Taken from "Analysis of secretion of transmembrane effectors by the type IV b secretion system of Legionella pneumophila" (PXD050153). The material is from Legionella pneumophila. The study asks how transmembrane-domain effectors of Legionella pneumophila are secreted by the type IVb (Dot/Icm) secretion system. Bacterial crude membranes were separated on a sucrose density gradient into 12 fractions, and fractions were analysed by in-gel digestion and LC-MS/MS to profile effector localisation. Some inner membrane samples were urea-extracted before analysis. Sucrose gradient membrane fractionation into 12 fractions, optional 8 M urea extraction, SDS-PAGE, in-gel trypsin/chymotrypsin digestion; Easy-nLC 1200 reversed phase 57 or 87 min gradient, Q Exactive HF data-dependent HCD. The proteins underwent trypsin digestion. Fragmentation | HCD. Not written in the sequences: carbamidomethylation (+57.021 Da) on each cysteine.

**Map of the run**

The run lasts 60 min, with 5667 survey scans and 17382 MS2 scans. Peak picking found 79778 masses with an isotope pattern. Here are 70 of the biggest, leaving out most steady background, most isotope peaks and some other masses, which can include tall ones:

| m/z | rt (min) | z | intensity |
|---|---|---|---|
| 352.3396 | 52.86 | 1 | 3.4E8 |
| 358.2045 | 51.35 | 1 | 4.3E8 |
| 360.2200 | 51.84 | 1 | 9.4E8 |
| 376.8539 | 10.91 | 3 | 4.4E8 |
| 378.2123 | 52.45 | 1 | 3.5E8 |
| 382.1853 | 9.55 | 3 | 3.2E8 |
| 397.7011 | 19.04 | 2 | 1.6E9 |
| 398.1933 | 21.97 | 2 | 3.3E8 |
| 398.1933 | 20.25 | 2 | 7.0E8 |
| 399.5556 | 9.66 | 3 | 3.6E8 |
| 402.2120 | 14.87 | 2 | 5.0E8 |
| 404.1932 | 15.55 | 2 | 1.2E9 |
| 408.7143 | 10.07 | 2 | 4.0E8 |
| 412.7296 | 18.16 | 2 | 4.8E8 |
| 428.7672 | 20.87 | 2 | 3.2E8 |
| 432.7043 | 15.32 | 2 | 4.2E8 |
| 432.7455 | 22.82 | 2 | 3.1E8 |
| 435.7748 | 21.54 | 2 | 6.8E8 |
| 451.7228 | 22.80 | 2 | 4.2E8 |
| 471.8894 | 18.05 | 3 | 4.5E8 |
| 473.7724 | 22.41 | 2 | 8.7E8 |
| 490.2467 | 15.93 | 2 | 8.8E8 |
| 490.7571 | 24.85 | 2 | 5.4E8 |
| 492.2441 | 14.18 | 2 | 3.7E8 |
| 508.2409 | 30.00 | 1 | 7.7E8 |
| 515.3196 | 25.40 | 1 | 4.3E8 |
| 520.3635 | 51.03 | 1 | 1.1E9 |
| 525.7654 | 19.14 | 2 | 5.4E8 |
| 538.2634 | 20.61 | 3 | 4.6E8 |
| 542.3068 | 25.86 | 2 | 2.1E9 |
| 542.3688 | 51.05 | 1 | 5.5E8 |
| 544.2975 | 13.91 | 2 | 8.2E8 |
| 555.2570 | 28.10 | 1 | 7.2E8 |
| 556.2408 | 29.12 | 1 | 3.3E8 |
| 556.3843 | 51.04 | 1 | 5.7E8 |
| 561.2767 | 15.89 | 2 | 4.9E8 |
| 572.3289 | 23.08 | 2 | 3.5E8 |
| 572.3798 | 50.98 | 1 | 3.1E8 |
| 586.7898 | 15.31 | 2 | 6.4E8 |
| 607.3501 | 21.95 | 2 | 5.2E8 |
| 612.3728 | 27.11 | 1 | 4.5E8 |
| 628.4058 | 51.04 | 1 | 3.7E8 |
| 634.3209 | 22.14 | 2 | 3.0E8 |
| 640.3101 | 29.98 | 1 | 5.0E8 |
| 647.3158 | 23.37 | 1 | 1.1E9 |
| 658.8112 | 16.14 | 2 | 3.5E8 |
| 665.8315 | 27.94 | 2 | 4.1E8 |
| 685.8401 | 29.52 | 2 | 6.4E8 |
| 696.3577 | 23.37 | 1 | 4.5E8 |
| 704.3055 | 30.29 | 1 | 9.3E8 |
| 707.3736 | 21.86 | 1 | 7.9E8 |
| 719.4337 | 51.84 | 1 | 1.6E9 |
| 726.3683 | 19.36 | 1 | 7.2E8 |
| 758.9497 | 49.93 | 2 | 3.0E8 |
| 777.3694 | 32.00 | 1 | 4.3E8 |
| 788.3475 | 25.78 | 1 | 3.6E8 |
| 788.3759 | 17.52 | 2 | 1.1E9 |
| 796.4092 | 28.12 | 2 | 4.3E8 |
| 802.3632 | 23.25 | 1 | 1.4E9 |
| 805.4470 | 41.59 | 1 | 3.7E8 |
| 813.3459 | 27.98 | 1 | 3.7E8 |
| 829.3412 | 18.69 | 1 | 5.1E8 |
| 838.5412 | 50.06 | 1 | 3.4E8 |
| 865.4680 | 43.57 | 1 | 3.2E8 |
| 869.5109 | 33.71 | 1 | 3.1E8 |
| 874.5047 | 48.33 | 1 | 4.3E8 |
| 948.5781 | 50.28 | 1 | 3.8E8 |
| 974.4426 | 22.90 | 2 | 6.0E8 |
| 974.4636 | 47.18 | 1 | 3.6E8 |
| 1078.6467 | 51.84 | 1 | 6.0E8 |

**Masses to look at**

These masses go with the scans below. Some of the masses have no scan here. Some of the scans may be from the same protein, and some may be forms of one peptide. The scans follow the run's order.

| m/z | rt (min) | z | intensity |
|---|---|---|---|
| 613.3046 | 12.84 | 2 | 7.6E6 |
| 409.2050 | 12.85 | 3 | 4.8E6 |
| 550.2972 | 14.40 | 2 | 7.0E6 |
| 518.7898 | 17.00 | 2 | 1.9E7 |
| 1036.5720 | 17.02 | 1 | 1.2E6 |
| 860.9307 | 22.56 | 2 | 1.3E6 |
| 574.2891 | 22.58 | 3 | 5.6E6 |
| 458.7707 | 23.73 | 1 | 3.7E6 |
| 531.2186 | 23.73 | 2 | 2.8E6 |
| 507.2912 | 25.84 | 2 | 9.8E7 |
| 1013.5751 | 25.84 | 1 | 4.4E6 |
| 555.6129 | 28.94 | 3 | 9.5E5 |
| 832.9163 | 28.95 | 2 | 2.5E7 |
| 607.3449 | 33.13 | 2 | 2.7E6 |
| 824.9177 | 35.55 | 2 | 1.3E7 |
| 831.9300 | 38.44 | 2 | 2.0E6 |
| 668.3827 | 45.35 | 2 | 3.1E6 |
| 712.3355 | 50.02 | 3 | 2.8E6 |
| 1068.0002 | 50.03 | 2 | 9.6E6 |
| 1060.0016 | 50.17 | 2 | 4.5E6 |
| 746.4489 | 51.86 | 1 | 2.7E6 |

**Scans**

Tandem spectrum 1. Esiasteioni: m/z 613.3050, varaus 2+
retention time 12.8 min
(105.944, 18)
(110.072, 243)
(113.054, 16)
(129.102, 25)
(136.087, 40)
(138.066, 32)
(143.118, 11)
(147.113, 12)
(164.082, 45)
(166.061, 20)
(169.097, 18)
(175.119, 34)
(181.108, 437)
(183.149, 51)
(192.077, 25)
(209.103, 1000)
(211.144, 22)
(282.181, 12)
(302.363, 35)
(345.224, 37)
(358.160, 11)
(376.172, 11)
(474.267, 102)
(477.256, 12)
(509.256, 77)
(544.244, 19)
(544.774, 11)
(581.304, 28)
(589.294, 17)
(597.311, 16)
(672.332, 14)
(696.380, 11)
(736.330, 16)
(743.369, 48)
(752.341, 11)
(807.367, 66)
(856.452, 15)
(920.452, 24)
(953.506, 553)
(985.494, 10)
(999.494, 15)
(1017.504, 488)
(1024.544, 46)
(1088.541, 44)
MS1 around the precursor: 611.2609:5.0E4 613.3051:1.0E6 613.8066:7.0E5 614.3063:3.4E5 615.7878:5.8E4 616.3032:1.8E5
Peak identities: [(110.072, "immonium H"), (169.097, "AP internal"), (175.119, "y1"), (181.108, "a2"), (183.149, "PI-CO internal"), (209.103, "b2"), (211.144, "PI internal"), (282.181, "API internal"), (345.224, "y3"), (474.267, "y4"), (477.256, "y9-CH4SO++"), (509.256, "y9++"), (544.244, "PIAM[+15.9949]D internal"), (544.774, "y10++"), (581.304, "precursor-CH4SO++"), (589.294, "y5"), (672.332, "y6-CH4SO"), (736.330, "y6"), (743.369, "y7-CH4SO"), (752.341, "b7"), (807.367, "y7"), (856.452, "y8-CH4SO"), (920.452, "y8"), (953.506, "y9-CH4SO"), (999.494, "y9-H2O"), (1017.504, "y9"), (1024.544, "y10-CH4SO"), (1088.541, "y10")]
Proposed peptides:
  HAPIAM[+15.9949]DEGLR (confidence 99%)

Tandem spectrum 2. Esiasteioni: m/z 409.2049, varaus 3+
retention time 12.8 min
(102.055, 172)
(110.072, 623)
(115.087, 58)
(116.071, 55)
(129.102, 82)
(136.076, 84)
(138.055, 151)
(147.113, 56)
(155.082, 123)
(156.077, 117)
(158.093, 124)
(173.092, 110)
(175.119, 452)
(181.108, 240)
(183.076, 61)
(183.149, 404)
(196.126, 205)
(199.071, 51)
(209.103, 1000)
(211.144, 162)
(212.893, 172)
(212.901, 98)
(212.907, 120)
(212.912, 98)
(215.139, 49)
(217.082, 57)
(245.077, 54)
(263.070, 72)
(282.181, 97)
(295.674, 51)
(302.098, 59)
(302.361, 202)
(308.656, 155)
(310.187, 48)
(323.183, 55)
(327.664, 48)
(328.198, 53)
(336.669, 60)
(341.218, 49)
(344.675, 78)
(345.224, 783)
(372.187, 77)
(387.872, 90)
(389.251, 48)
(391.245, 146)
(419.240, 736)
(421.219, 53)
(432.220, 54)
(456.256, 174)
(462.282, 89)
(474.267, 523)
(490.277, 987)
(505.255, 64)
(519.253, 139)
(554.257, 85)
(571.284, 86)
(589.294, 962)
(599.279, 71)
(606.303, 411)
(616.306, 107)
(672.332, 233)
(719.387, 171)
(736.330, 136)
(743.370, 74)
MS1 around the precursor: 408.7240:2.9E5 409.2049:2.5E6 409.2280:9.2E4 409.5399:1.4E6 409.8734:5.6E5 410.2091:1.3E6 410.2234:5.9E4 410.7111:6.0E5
Same neutral mass as scan 1, in a different charge state and at about the same time. Shared peaks include scan 1's b2, y1, y3, y4, y5 and y6.
Peak identities: [(102.055, "immonium E"), (110.072, "immonium H"), (158.093, "y1-NH3"), (175.119, "y1"), (181.108, "a2"), (183.149, "PI-CO internal"), (209.103, "b2"), (211.144, "PI internal"), (217.082, "DE-CO internal"), (245.077, "DE internal"), (263.070, "M[+15.9949]D internal"), (282.181, "API internal"), (302.098, "DEG internal"), (328.198, "y3-NH3"), (345.224, "y3"), (387.872, "precursor-CH4SO+++"), (391.245, "a4"), (419.240, "b4"), (456.256, "y4-H2O"), (462.282, "a5"), (474.267, "y4"), (490.277, "b5"), (571.284, "y5-H2O"), (589.294, "y5"), (672.332, "y6-CH4SO"), (736.330, "y6"), (743.370, "y7-CH4SO")]
Proposed peptides:
  HAPIAM[+15.9949]DEGLR (confidence 99%)

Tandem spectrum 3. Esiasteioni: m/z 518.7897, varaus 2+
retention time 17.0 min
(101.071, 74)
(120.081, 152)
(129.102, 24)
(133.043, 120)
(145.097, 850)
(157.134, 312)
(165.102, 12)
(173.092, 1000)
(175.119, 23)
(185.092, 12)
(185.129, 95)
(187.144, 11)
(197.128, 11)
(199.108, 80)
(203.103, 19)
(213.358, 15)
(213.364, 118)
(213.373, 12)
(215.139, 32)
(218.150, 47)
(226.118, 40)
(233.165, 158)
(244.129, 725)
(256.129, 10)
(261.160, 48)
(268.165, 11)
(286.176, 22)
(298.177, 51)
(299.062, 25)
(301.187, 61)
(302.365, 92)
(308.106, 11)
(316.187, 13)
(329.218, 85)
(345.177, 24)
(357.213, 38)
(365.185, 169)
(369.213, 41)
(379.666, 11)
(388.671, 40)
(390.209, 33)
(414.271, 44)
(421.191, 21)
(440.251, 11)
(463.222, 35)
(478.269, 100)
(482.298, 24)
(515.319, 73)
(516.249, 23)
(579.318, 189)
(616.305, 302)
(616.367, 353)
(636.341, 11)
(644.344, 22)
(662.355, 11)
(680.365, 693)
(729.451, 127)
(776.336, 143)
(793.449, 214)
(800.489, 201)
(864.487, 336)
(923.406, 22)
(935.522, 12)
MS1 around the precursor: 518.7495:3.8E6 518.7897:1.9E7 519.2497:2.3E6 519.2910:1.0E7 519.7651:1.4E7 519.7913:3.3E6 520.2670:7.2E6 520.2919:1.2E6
Peak identities: [(129.102, "y1-H2O"), (145.097, "a2"), (157.134, "AI-CO internal"), (173.092, "b2"), (185.092, "TT-H2O internal"), (185.129, "AI internal"), (187.144, "IT-CO internal"), (197.128, "IT-H2O internal"), (203.103, "TT internal"), (215.139, "IT internal"), (218.150, "y2"), (226.118, "b3-H2O"), (244.129, "b3"), (268.165, "AIT-H2O internal"), (286.176, "AIT internal"), (298.177, "ITT-H2O internal"), (301.187, "y3-CH4SO"), (316.187, "ITT internal"), (329.218, "a4"), (357.213, "b4"), (365.185, "y3"), (414.271, "y4-CH4SO"), (440.251, "b5-H2O"), (463.222, "TTIM[+15.9949] internal"), (478.269, "y4"), (515.319, "y5-CH4SO"), (579.318, "y5"), (616.367, "y6-CH4SO"), (662.355, "y6-H2O"), (680.365, "y6"), (729.451, "y7-CH4SO"), (793.449, "y7"), (800.489, "y8-CH4SO"), (864.487, "y8"), (935.522, "y9")]
Proposed peptides:
  TAAITTIM[+15.9949]AK (confidence 99%)

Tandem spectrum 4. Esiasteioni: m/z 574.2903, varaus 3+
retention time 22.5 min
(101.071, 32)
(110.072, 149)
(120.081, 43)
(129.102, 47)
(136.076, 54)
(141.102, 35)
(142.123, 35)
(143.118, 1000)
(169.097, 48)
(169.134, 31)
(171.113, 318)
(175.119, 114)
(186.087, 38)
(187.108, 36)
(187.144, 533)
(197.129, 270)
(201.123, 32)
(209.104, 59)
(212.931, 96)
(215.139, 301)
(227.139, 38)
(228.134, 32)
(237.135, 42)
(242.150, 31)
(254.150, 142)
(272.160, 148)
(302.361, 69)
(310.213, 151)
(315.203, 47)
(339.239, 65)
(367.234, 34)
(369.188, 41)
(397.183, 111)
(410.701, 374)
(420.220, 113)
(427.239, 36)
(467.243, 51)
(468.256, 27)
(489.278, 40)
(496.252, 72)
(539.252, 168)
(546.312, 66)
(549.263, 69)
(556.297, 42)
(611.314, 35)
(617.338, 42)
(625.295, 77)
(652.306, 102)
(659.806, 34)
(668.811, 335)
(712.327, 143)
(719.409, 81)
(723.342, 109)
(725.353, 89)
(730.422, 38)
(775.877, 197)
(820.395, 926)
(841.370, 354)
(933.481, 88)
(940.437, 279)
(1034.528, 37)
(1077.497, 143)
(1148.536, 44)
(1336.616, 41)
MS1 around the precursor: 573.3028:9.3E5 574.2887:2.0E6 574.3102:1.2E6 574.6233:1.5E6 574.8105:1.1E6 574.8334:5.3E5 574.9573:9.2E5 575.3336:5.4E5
Peak identities: [(110.072, "immonium H"), (136.076, "immonium Y"), (143.118, "a2"), (171.113, "b2"), (175.119, "y1"), (187.144, "IT-CO internal"), (197.129, "IT-H2O internal"), (201.123, "IS internal"), (209.104, "AH internal"), (215.139, "IT internal"), (237.135, "HV internal"), (254.150, "b3-H2O"), (272.160, "b3"), (367.234, "b4-H2O"), (397.183, "STAH internal"), (420.220, "y4"), (539.252, "y9++"), (549.263, "y5"), (625.295, "y11++"), (659.806, "y12-H2O++"), (668.811, "y12++"), (712.327, "y6"), (725.353, "y13++"), (775.877, "y14++"), (841.370, "y7"), (940.437, "y8"), (1077.497, "y9"), (1148.536, "y10"), (1336.616, "y12")]
Proposed peptides:
  GITISTAHVEYESASR (confidence 99%)

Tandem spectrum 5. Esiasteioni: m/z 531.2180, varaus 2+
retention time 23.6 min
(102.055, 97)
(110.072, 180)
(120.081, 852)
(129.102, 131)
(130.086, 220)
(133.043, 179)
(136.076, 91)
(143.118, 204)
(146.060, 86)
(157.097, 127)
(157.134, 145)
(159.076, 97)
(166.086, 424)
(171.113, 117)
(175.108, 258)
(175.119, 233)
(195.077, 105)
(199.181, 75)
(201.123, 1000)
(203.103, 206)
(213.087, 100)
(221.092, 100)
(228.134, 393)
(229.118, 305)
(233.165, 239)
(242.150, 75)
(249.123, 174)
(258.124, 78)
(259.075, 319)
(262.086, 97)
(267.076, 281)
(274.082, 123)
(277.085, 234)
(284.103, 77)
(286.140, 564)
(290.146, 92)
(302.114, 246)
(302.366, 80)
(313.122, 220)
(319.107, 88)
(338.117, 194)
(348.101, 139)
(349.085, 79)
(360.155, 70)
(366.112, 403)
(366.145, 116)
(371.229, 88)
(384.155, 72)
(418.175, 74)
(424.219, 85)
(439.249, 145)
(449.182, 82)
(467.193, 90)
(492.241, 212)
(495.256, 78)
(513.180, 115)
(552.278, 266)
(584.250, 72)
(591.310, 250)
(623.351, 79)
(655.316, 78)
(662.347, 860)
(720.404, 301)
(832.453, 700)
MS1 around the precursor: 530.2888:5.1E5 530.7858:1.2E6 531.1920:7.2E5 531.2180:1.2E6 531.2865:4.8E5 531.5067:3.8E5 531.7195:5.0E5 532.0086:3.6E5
Peak identities: [(102.055, "immonium E"), (120.081, "immonium F"), (133.043, "immonium C(cam)"), (166.086, "y1"), (175.108, "a2"), (203.103, "b2"), (249.123, "y2-CH4SO"), (313.122, "y2")]
Proposed peptides:
  TTCTGVEM[+15.9949]F (confidence 35%)

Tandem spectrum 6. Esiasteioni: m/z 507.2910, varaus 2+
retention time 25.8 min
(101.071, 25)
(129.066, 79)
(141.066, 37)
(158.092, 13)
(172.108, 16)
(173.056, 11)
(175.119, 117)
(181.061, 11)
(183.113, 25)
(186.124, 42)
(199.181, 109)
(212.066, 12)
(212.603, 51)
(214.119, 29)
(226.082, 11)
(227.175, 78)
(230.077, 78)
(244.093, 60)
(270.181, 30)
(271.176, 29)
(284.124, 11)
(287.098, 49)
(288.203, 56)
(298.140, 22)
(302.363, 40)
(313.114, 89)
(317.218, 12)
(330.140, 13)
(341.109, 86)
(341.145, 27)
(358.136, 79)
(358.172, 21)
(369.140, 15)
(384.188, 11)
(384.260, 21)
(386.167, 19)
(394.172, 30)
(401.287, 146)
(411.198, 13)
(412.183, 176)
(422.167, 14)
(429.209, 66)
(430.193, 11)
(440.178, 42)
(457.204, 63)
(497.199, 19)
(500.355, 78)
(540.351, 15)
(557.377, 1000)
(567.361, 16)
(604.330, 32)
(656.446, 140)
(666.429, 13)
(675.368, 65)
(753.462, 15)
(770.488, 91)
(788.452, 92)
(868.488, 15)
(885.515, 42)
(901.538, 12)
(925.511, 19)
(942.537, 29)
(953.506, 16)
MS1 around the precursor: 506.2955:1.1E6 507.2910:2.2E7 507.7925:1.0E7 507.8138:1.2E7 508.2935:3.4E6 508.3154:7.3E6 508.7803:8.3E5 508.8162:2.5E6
Peak identities: [(101.071, "a2"), (129.066, "b2"), (158.092, "y1-NH3"), (173.056, "GD internal"), (175.119, "y1"), (186.124, "NV-CO internal"), (199.181, "LL-CO internal"), (214.119, "NV internal"), (226.082, "b3-H2O"), (227.175, "LL internal"), (230.077, "DN internal"), (244.093, "b3"), (270.181, "GVL internal"), (271.176, "y2-NH3"), (287.098, "GDN internal"), (288.203, "y2"), (330.140, "a4"), (341.109, "b4-NH3"), (358.136, "b4"), (384.260, "y3-NH3"), (386.167, "GDNV internal"), (401.287, "y3"), (429.209, "a5"), (440.178, "b5-NH3"), (457.204, "b5"), (497.199, "b6-NH3"), (500.355, "y4"), (540.351, "y5-NH3"), (557.377, "y5"), (656.446, "y6"), (753.462, "y7-NH3"), (770.488, "y7"), (868.488, "y8-NH3"), (885.515, "y8"), (925.511, "y9-NH3"), (942.537, "y9")]
Proposed peptides:
  AGDNVGVLLR (confidence 99%)

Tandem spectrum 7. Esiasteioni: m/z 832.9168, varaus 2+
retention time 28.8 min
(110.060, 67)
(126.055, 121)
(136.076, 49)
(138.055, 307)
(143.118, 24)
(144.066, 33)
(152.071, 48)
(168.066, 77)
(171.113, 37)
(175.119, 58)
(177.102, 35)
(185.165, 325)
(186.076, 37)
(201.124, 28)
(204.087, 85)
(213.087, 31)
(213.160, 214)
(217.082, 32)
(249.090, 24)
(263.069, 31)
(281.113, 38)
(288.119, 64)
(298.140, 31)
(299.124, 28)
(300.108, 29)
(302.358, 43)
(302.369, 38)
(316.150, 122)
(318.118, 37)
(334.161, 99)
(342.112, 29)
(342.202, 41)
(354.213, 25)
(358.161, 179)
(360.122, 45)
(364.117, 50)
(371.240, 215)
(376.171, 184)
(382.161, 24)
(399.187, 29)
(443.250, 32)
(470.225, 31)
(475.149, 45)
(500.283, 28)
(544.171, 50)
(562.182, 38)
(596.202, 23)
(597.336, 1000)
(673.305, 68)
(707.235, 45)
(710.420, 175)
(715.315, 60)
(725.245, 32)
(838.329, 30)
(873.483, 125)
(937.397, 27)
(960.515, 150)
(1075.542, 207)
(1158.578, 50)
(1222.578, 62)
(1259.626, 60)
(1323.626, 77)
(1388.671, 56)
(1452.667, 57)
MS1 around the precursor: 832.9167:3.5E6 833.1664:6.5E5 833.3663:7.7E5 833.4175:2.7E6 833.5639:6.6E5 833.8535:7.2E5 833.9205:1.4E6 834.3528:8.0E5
Peak identities: [(136.076, "immonium Y"), (175.119, "y1"), (185.165, "a2"), (213.160, "b2"), (249.090, "TM[+15.9949] internal"), (263.069, "M[+15.9949]D internal"), (342.202, "b3"), (354.213, "y3-NH3"), (364.117, "TM[+15.9949]D internal"), (371.240, "y3"), (443.250, "b4"), (500.283, "y4"), (597.336, "y5"), (710.420, "y6"), (873.483, "y7"), (937.397, "b8-H2O"), (960.515, "y8"), (1075.542, "y9"), (1158.578, "y10-CH4SO"), (1222.578, "y10"), (1259.626, "y11-CH4SO"), (1323.626, "y11"), (1388.671, "y12-CH4SO"), (1452.667, "y12")]
Proposed peptides:
  LVETM[+15.9949]DSYIPEPVR (confidence 99%)

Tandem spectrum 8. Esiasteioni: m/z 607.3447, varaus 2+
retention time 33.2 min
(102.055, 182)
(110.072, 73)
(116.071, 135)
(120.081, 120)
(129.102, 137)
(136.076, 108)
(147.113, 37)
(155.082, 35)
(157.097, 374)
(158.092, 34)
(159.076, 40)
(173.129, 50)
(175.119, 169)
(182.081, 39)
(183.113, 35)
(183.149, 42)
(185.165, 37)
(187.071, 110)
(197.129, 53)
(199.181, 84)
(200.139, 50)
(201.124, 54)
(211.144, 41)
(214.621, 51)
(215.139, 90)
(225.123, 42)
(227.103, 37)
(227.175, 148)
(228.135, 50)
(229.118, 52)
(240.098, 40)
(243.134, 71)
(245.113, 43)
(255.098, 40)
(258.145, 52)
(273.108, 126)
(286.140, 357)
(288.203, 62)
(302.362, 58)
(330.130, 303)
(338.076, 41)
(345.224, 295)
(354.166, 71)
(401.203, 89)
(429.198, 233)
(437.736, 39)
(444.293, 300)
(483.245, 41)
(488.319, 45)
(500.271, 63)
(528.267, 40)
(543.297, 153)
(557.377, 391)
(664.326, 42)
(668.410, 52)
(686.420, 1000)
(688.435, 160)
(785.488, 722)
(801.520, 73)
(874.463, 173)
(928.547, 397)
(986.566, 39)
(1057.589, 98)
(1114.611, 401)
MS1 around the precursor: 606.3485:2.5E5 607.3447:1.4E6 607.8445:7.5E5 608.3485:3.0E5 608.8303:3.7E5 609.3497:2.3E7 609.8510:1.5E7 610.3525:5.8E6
Peak identities: [(102.055, "immonium E"), (129.102, "a2"), (157.097, "b2"), (158.092, "y1-NH3"), (159.076, "GE-CO internal"), (175.119, "y1"), (187.071, "GE internal"), (201.124, "VE-CO internal"), (215.139, "E[+14.0157]V-CO internal"), (225.123, "E[+14.0157]V-H2O internal"), (229.118, "VE internal"), (243.134, "E[+14.0157]V internal"), (245.113, "EE[+14.0157]-CO internal"), (255.098, "EE[+14.0157]-H2O internal"), (258.145, "a3"), (273.108, "EE[+14.0157] internal"), (286.140, "b3"), (288.203, "y2"), (330.130, "GEE[+14.0157] internal"), (345.224, "y3"), (401.203, "a4"), (429.198, "b4"), (444.293, "y4"), (500.271, "a5"), (528.267, "b5"), (557.377, "y5"), (668.410, "y6-H2O"), (686.420, "y6"), (785.488, "y7"), (928.547, "y8"), (1057.589, "y9"), (1114.611, "y10")]
Proposed peptides:
  VGEE[+14.0157]VEIVGIR (confidence 90%)

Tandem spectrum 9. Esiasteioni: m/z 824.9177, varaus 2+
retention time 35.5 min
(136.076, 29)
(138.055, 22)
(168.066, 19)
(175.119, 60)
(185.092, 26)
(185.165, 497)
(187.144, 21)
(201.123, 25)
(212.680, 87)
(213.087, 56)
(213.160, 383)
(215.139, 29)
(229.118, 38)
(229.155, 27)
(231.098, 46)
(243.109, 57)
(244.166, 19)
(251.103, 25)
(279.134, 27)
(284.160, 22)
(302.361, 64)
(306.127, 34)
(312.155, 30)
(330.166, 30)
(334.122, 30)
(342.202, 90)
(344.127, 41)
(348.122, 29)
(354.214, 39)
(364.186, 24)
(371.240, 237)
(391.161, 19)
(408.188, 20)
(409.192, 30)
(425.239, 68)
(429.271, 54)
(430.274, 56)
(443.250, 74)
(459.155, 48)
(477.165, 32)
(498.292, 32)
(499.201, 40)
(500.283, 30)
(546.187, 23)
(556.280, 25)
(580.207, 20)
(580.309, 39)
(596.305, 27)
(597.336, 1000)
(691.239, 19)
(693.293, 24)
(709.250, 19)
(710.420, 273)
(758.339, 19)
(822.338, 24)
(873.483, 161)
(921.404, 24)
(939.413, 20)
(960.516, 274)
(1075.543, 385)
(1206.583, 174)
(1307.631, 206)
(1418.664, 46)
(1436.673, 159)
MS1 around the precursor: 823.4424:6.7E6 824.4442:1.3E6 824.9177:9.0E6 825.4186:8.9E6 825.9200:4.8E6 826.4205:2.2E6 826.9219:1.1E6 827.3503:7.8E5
Compared with scan 7, the neutral mass is about 16.00 Da lighter. Shared peaks include that scan's y1, y3, y4, y5, y6, y7, y8 and y9. Shifted by that mass: scan 7's y10 to 1206.583, y11 to 1307.631, y12 to 1436.673.
Peak identities: [(136.076, "immonium Y"), (175.119, "y1"), (185.165, "a2"), (201.123, "VE-CO internal"), (213.087, "ET-H2O internal"), (213.160, "b2"), (229.118, "VE internal"), (231.098, "ET internal"), (251.103, "SY internal"), (312.155, "VET-H2O internal"), (330.166, "VET internal"), (342.202, "b3"), (348.122, "TMD internal"), (354.214, "y3-NH3"), (364.186, "SYI internal"), (371.240, "y3"), (425.239, "b4-H2O"), (443.250, "b4"), (477.165, "ETMD internal"), (500.283, "y4"), (556.280, "b5-H2O"), (580.309, "y5-NH3"), (597.336, "y5"), (710.420, "y6"), (758.339, "b7-H2O"), (873.483, "y7"), (921.404, "b8-H2O"), (939.413, "b8"), (960.516, "y8"), (1075.543, "y9"), (1206.583, "y10"), (1307.631, "y11"), (1418.664, "y12-H2O"), (1436.673, "y12")]
Proposed peptides:
  LVETMDSYIPEPVR (confidence 99%)

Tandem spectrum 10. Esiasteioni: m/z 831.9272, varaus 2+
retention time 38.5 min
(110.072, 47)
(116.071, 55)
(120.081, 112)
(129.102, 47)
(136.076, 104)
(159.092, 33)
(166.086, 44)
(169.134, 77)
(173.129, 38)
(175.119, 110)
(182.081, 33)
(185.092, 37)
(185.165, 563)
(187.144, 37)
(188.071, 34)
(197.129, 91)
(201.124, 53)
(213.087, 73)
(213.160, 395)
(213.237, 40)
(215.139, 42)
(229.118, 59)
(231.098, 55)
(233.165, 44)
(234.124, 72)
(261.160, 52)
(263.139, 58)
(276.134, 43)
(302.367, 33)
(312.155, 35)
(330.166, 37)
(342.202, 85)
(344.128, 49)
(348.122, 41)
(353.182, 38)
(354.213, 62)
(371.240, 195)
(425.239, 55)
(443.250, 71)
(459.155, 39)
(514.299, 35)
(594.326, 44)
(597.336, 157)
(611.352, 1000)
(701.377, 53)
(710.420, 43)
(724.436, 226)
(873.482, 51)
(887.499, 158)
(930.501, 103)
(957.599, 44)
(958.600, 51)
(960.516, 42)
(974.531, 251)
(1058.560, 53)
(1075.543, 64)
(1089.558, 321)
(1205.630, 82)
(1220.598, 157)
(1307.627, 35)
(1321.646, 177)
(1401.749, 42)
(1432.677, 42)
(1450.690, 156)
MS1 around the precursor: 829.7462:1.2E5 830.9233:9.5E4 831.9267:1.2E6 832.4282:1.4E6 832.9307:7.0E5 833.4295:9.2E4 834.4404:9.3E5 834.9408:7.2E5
Against scan 9, this peptide measures about 14.02 Da heavier. The peaks in common include that scan's b2, b3, b4, y1 and y3. Shifted by that mass: scan 9's y4 to 514.299, y5 to 611.352, y6 to 724.436, y7 to 887.499, y8 to 974.531.
Peak identities: [(136.076, "immonium Y"), (169.134, "PV-CO internal"), (175.119, "y1"), (185.165, "a2"), (197.129, "PV internal"), (201.124, "VE-CO internal"), (213.087, "ET-H2O internal"), (213.160, "b2"), (229.118, "VE internal"), (231.098, "ET internal"), (312.155, "VET-H2O internal"), (330.166, "VET internal"), (342.202, "b3"), (348.122, "TMD internal"), (354.213, "y3-NH3"), (371.240, "y3"), (425.239, "b4-H2O"), (443.250, "b4"), (514.299, "y4"), (594.326, "y5-NH3"), (611.352, "y5"), (724.436, "y6"), (887.499, "y7"), (974.531, "y8"), (1089.558, "y9"), (1220.598, "y10"), (1321.646, "y11"), (1432.677, "y12-H2O"), (1450.690, "y12")]
Proposed peptides:
  LVETMDSYIPE[+14.0157]PVR (confidence 90%)

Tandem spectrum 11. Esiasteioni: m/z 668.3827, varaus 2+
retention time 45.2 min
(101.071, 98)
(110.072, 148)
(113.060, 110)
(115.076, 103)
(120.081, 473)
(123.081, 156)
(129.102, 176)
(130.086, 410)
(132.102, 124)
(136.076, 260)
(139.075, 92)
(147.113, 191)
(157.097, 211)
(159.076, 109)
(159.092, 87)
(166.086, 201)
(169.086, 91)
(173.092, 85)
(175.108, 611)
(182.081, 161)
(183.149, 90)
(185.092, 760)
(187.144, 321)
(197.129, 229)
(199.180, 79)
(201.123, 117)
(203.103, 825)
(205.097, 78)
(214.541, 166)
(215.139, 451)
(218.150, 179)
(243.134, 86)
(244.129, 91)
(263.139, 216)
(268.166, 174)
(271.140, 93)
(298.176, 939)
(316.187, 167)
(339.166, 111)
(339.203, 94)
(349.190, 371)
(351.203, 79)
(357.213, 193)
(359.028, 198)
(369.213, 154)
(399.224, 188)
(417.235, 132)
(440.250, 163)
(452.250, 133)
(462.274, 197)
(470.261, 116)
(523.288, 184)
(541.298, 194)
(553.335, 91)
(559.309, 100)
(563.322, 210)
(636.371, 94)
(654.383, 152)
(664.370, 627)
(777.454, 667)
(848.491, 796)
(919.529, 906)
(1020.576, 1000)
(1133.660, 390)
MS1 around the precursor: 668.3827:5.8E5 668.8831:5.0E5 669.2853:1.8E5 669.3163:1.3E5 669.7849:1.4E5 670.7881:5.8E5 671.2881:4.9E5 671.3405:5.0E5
Against scan 3, the neutral mass is about 299.19 Da heavier. The peaks in common include that scan's y2. Moved by the same mass: scan 3's y3 to 664.370 (y6 here), y4 to 777.454 (y7 here).
Peak identities: [(129.102, "y1-H2O"), (130.086, "y1-NH3"), (147.113, "y1"), (173.092, "TA internal"), (175.108, "a2"), (185.092, "b2-H2O"), (187.144, "TL-CO internal"), (197.129, "TL-H2O internal"), (201.123, "y2-NH3"), (203.103, "b2"), (215.139, "TL internal"), (218.150, "y2"), (244.129, "TAA internal"), (298.176, "b3-H2O"), (316.187, "b3"), (349.190, "y3"), (357.213, "LTAA internal"), (399.224, "b4-H2O"), (417.235, "b4"), (462.274, "y4"), (470.261, "b5-H2O"), (541.298, "b6-H2O"), (559.309, "b6"), (563.322, "y5"), (654.383, "b7-H2O"), (664.370, "y6"), (777.454, "y7"), (848.491, "y8"), (919.529, "y9"), (1020.576, "y10"), (1133.660, "y11")]
Proposed peptides:
  TTLTAAITTIMAK (confidence 99%)

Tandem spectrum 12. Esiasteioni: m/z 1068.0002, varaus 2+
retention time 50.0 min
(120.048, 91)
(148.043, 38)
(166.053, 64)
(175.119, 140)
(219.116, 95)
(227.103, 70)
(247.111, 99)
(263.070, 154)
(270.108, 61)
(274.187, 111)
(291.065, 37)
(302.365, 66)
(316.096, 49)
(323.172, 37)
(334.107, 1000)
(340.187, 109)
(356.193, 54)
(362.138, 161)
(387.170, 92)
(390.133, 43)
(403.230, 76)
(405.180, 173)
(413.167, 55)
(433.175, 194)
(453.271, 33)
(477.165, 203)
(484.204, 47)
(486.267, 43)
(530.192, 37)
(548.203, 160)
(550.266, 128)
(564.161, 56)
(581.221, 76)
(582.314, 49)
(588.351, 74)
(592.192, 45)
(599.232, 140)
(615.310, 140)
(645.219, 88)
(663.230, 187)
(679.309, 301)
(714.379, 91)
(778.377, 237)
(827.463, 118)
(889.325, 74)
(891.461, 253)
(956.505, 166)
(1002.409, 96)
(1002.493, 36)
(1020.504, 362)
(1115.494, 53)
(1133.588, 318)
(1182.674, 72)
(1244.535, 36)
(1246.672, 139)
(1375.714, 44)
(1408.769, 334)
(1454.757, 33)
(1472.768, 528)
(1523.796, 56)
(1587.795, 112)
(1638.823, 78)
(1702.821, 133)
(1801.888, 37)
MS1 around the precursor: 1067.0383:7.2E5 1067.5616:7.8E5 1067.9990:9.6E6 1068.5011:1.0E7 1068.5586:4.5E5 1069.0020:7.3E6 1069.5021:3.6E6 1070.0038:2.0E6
Peak identities: [(175.119, "y1"), (219.116, "M[+15.9949]V-CO internal"), (227.103, "PE internal"), (247.111, "M[+15.9949]V internal"), (263.070, "DM[+15.9949] internal"), (270.108, "b3-CH4SO"), (274.187, "y2"), (316.096, "b3-H2O"), (334.107, "b3"), (340.187, "PEL internal"), (362.138, "DM[+15.9949]V internal"), (403.230, "y3"), (405.180, "a4"), (433.175, "b4"), (453.271, "PELL internal"), (477.165, "DM[+15.9949]VD internal"), (484.204, "b5-CH4SO"), (486.267, "y4-CH4SO"), (530.192, "b5-H2O"), (548.203, "b5"), (550.266, "y4"), (582.314, "PELLE internal"), (599.232, "b6-CH4SO"), (615.310, "y5-CH4SO"), (645.219, "b6-H2O"), (663.230, "b6"), (679.309, "y5"), (714.379, "y6-CH4SO"), (778.377, "y6"), (827.463, "y7-CH4SO"), (889.325, "b8"), (891.461, "y7"), (956.505, "y8-CH4SO"), (1002.409, "b9"), (1002.493, "y8-H2O"), (1020.504, "y8"), (1115.494, "b10"), (1133.588, "y9"), (1182.674, "y10-CH4SO"), (1244.535, "b11"), (1246.672, "y10"), (1375.714, "y11"), (1408.769, "y12-CH4SO"), (1454.757, "y12-H2O"), (1472.768, "y12"), (1523.796, "y13-CH4SO"), (1587.795, "y13"), (1638.823, "y14-CH4SO"), (1702.821, "y14"), (1801.888, "y15")]
Proposed peptides:
  ADM[+15.9949]VDDPELLELVEM[+15.9949]EVR (confidence 99%)

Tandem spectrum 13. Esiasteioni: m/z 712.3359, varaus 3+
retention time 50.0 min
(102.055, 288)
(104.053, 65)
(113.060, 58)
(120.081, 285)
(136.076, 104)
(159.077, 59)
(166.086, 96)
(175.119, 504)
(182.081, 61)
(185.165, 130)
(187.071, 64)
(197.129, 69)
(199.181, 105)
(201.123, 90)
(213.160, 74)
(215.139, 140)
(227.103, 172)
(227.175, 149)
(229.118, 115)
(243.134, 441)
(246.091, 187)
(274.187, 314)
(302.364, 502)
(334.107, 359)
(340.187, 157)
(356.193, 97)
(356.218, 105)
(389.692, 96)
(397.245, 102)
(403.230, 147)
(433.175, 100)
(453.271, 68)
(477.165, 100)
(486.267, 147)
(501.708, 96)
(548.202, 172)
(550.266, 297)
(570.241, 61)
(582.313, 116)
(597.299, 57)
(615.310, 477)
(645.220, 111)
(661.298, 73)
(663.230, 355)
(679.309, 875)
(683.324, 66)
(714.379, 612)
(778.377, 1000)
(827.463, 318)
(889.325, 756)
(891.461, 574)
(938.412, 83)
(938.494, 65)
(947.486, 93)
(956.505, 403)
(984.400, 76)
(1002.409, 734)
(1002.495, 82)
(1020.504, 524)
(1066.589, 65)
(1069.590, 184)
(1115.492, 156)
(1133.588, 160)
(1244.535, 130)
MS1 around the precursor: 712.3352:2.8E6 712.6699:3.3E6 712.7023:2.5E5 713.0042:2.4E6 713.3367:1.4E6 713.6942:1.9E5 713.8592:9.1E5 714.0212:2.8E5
The same neutral mass as scan 12, in a different charge state and at about the same time. Shared peaks include scan 12's y2, y3, y4, y5, y6, y7, y8 and y9.
Peak identities: [(102.055, "immonium E"), (104.053, "immonium M"), (159.077, "a2"), (175.119, "y1"), (185.165, "LV-CO internal"), (187.071, "b2"), (199.181, "LL-CO internal"), (201.123, "VE-CO internal"), (213.160, "LV internal"), (215.139, "EL-CO internal"), (227.103, "PE internal"), (227.175, "LL internal"), (229.118, "VE internal"), (243.134, "EL internal"), (274.187, "y2"), (334.107, "b3"), (340.187, "PEL internal"), (356.218, "ELL internal"), (389.692, "y6++"), (403.230, "y3"), (433.175, "b4"), (453.271, "PELL internal"), (477.165, "DM[+15.9949]VD internal"), (486.267, "y4-CH4SO"), (548.202, "b5"), (550.266, "y4"), (582.313, "PELLE internal"), (615.310, "y5-CH4SO"), (645.220, "b6-H2O"), (661.298, "y5-H2O"), (663.230, "b6"), (679.309, "y5"), (714.379, "y6-CH4SO"), (778.377, "y6"), (827.463, "y7-CH4SO"), (889.325, "b8"), (891.461, "y7"), (938.412, "b9-CH4SO"), (956.505, "y8-CH4SO"), (984.400, "b9-H2O"), (1002.409, "b9"), (1002.495, "y8-H2O"), (1020.504, "y8"), (1069.590, "y9-CH4SO"), (1115.492, "b10"), (1133.588, "y9"), (1244.535, "b11")]
Proposed peptides:
  ADM[+15.9949]VDDPELLELVEM[+15.9949]EVR (confidence 99%)

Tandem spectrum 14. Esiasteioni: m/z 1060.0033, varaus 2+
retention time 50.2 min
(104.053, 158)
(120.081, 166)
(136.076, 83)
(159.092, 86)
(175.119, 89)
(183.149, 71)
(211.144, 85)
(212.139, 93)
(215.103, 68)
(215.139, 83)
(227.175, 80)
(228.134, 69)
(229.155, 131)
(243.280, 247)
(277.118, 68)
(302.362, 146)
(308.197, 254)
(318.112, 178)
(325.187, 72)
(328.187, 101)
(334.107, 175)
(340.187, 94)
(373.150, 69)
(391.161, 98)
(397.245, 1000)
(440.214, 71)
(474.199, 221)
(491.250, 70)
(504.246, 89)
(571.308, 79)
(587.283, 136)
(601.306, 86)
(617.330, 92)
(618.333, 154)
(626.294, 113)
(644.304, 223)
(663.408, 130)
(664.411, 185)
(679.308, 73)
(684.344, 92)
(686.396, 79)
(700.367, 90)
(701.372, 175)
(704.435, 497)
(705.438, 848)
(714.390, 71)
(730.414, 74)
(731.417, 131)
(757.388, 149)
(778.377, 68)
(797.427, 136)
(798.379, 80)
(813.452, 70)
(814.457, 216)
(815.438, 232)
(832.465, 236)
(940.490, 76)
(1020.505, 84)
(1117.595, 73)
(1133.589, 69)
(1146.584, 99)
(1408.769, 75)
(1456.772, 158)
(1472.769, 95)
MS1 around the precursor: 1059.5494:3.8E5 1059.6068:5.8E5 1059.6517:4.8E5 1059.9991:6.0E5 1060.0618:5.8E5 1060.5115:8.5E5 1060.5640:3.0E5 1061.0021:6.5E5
Compared with scan 12, this peptide measures about 15.99 Da lighter. Recurring here: that scan's y1, y5, y6, y8, y9 and y12. Moved by the same mass: that scan's b3 to 318.112.
Peak identities: [(104.053, "immonium M"), (175.119, "y1"), (318.112, "b3"), (679.308, "y5"), (778.377, "y6"), (1020.505, "y8"), (1133.589, "y9"), (1408.769, "y12-CH4SO"), (1472.769, "y12")]
Proposed peptides:
  ADMVDDPELLELVEM[+15.9949]EVR (confidence 90%)

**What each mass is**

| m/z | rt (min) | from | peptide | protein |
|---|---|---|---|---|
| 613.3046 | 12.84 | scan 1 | HAPIAM[+15.9949]DEGLR | tuf1 |
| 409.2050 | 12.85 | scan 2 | HAPIAM[+15.9949]DEGLR | tuf1 |
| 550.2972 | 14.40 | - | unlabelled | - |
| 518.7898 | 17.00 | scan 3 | TAAITTIM[+15.9949]AK | tuf1 |
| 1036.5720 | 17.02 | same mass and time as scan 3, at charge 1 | TAAITTIM[+15.9949]AK | tuf1 |
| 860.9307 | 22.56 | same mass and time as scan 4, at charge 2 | GITISTAHVEYESASR | tuf1 |
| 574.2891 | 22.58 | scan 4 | GITISTAHVEYESASR | tuf1 |
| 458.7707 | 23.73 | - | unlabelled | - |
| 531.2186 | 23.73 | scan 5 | TTCTGVEM[+15.9949]F (only a guess) | tuf1, if the peptide is right |
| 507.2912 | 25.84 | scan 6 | AGDNVGVLLR | tuf1 |
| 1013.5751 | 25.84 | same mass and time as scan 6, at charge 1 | AGDNVGVLLR | tuf1 |
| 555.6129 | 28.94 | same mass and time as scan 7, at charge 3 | LVETM[+15.9949]DSYIPEPVR | tuf1 |
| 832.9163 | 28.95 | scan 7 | LVETM[+15.9949]DSYIPEPVR | tuf1 |
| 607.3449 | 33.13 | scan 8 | VGEE[+14.0157]VEIVGIR | tuf1 |
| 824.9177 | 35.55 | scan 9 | LVETMDSYIPEPVR | tuf1 |
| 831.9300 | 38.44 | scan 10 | LVETMDSYIPE[+14.0157]PVR | tuf1 |
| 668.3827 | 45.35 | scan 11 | TTLTAAITTIMAK | tuf1 |
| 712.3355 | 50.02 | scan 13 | ADM[+15.9949]VDDPELLELVEM[+15.9949]EVR | tuf1 |
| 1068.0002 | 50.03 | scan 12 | ADM[+15.9949]VDDPELLELVEM[+15.9949]EVR | tuf1 |
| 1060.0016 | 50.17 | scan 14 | ADMVDDPELLELVEM[+15.9949]EVR | tuf1 |
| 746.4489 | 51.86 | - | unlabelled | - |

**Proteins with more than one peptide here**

- Scans 1, 2, 3, 4, 6, 7, 8, 9, 10, 11, 12, 13 and 14: 8 peptides of Elongation factor Tu (tuf1, Q5ZYP5). These scans cover residues 26-38, 60-75, 138-155, 194-207, 241-251, 273-282 and 366-376 of its 396 residues. Scan 5 may belong here too.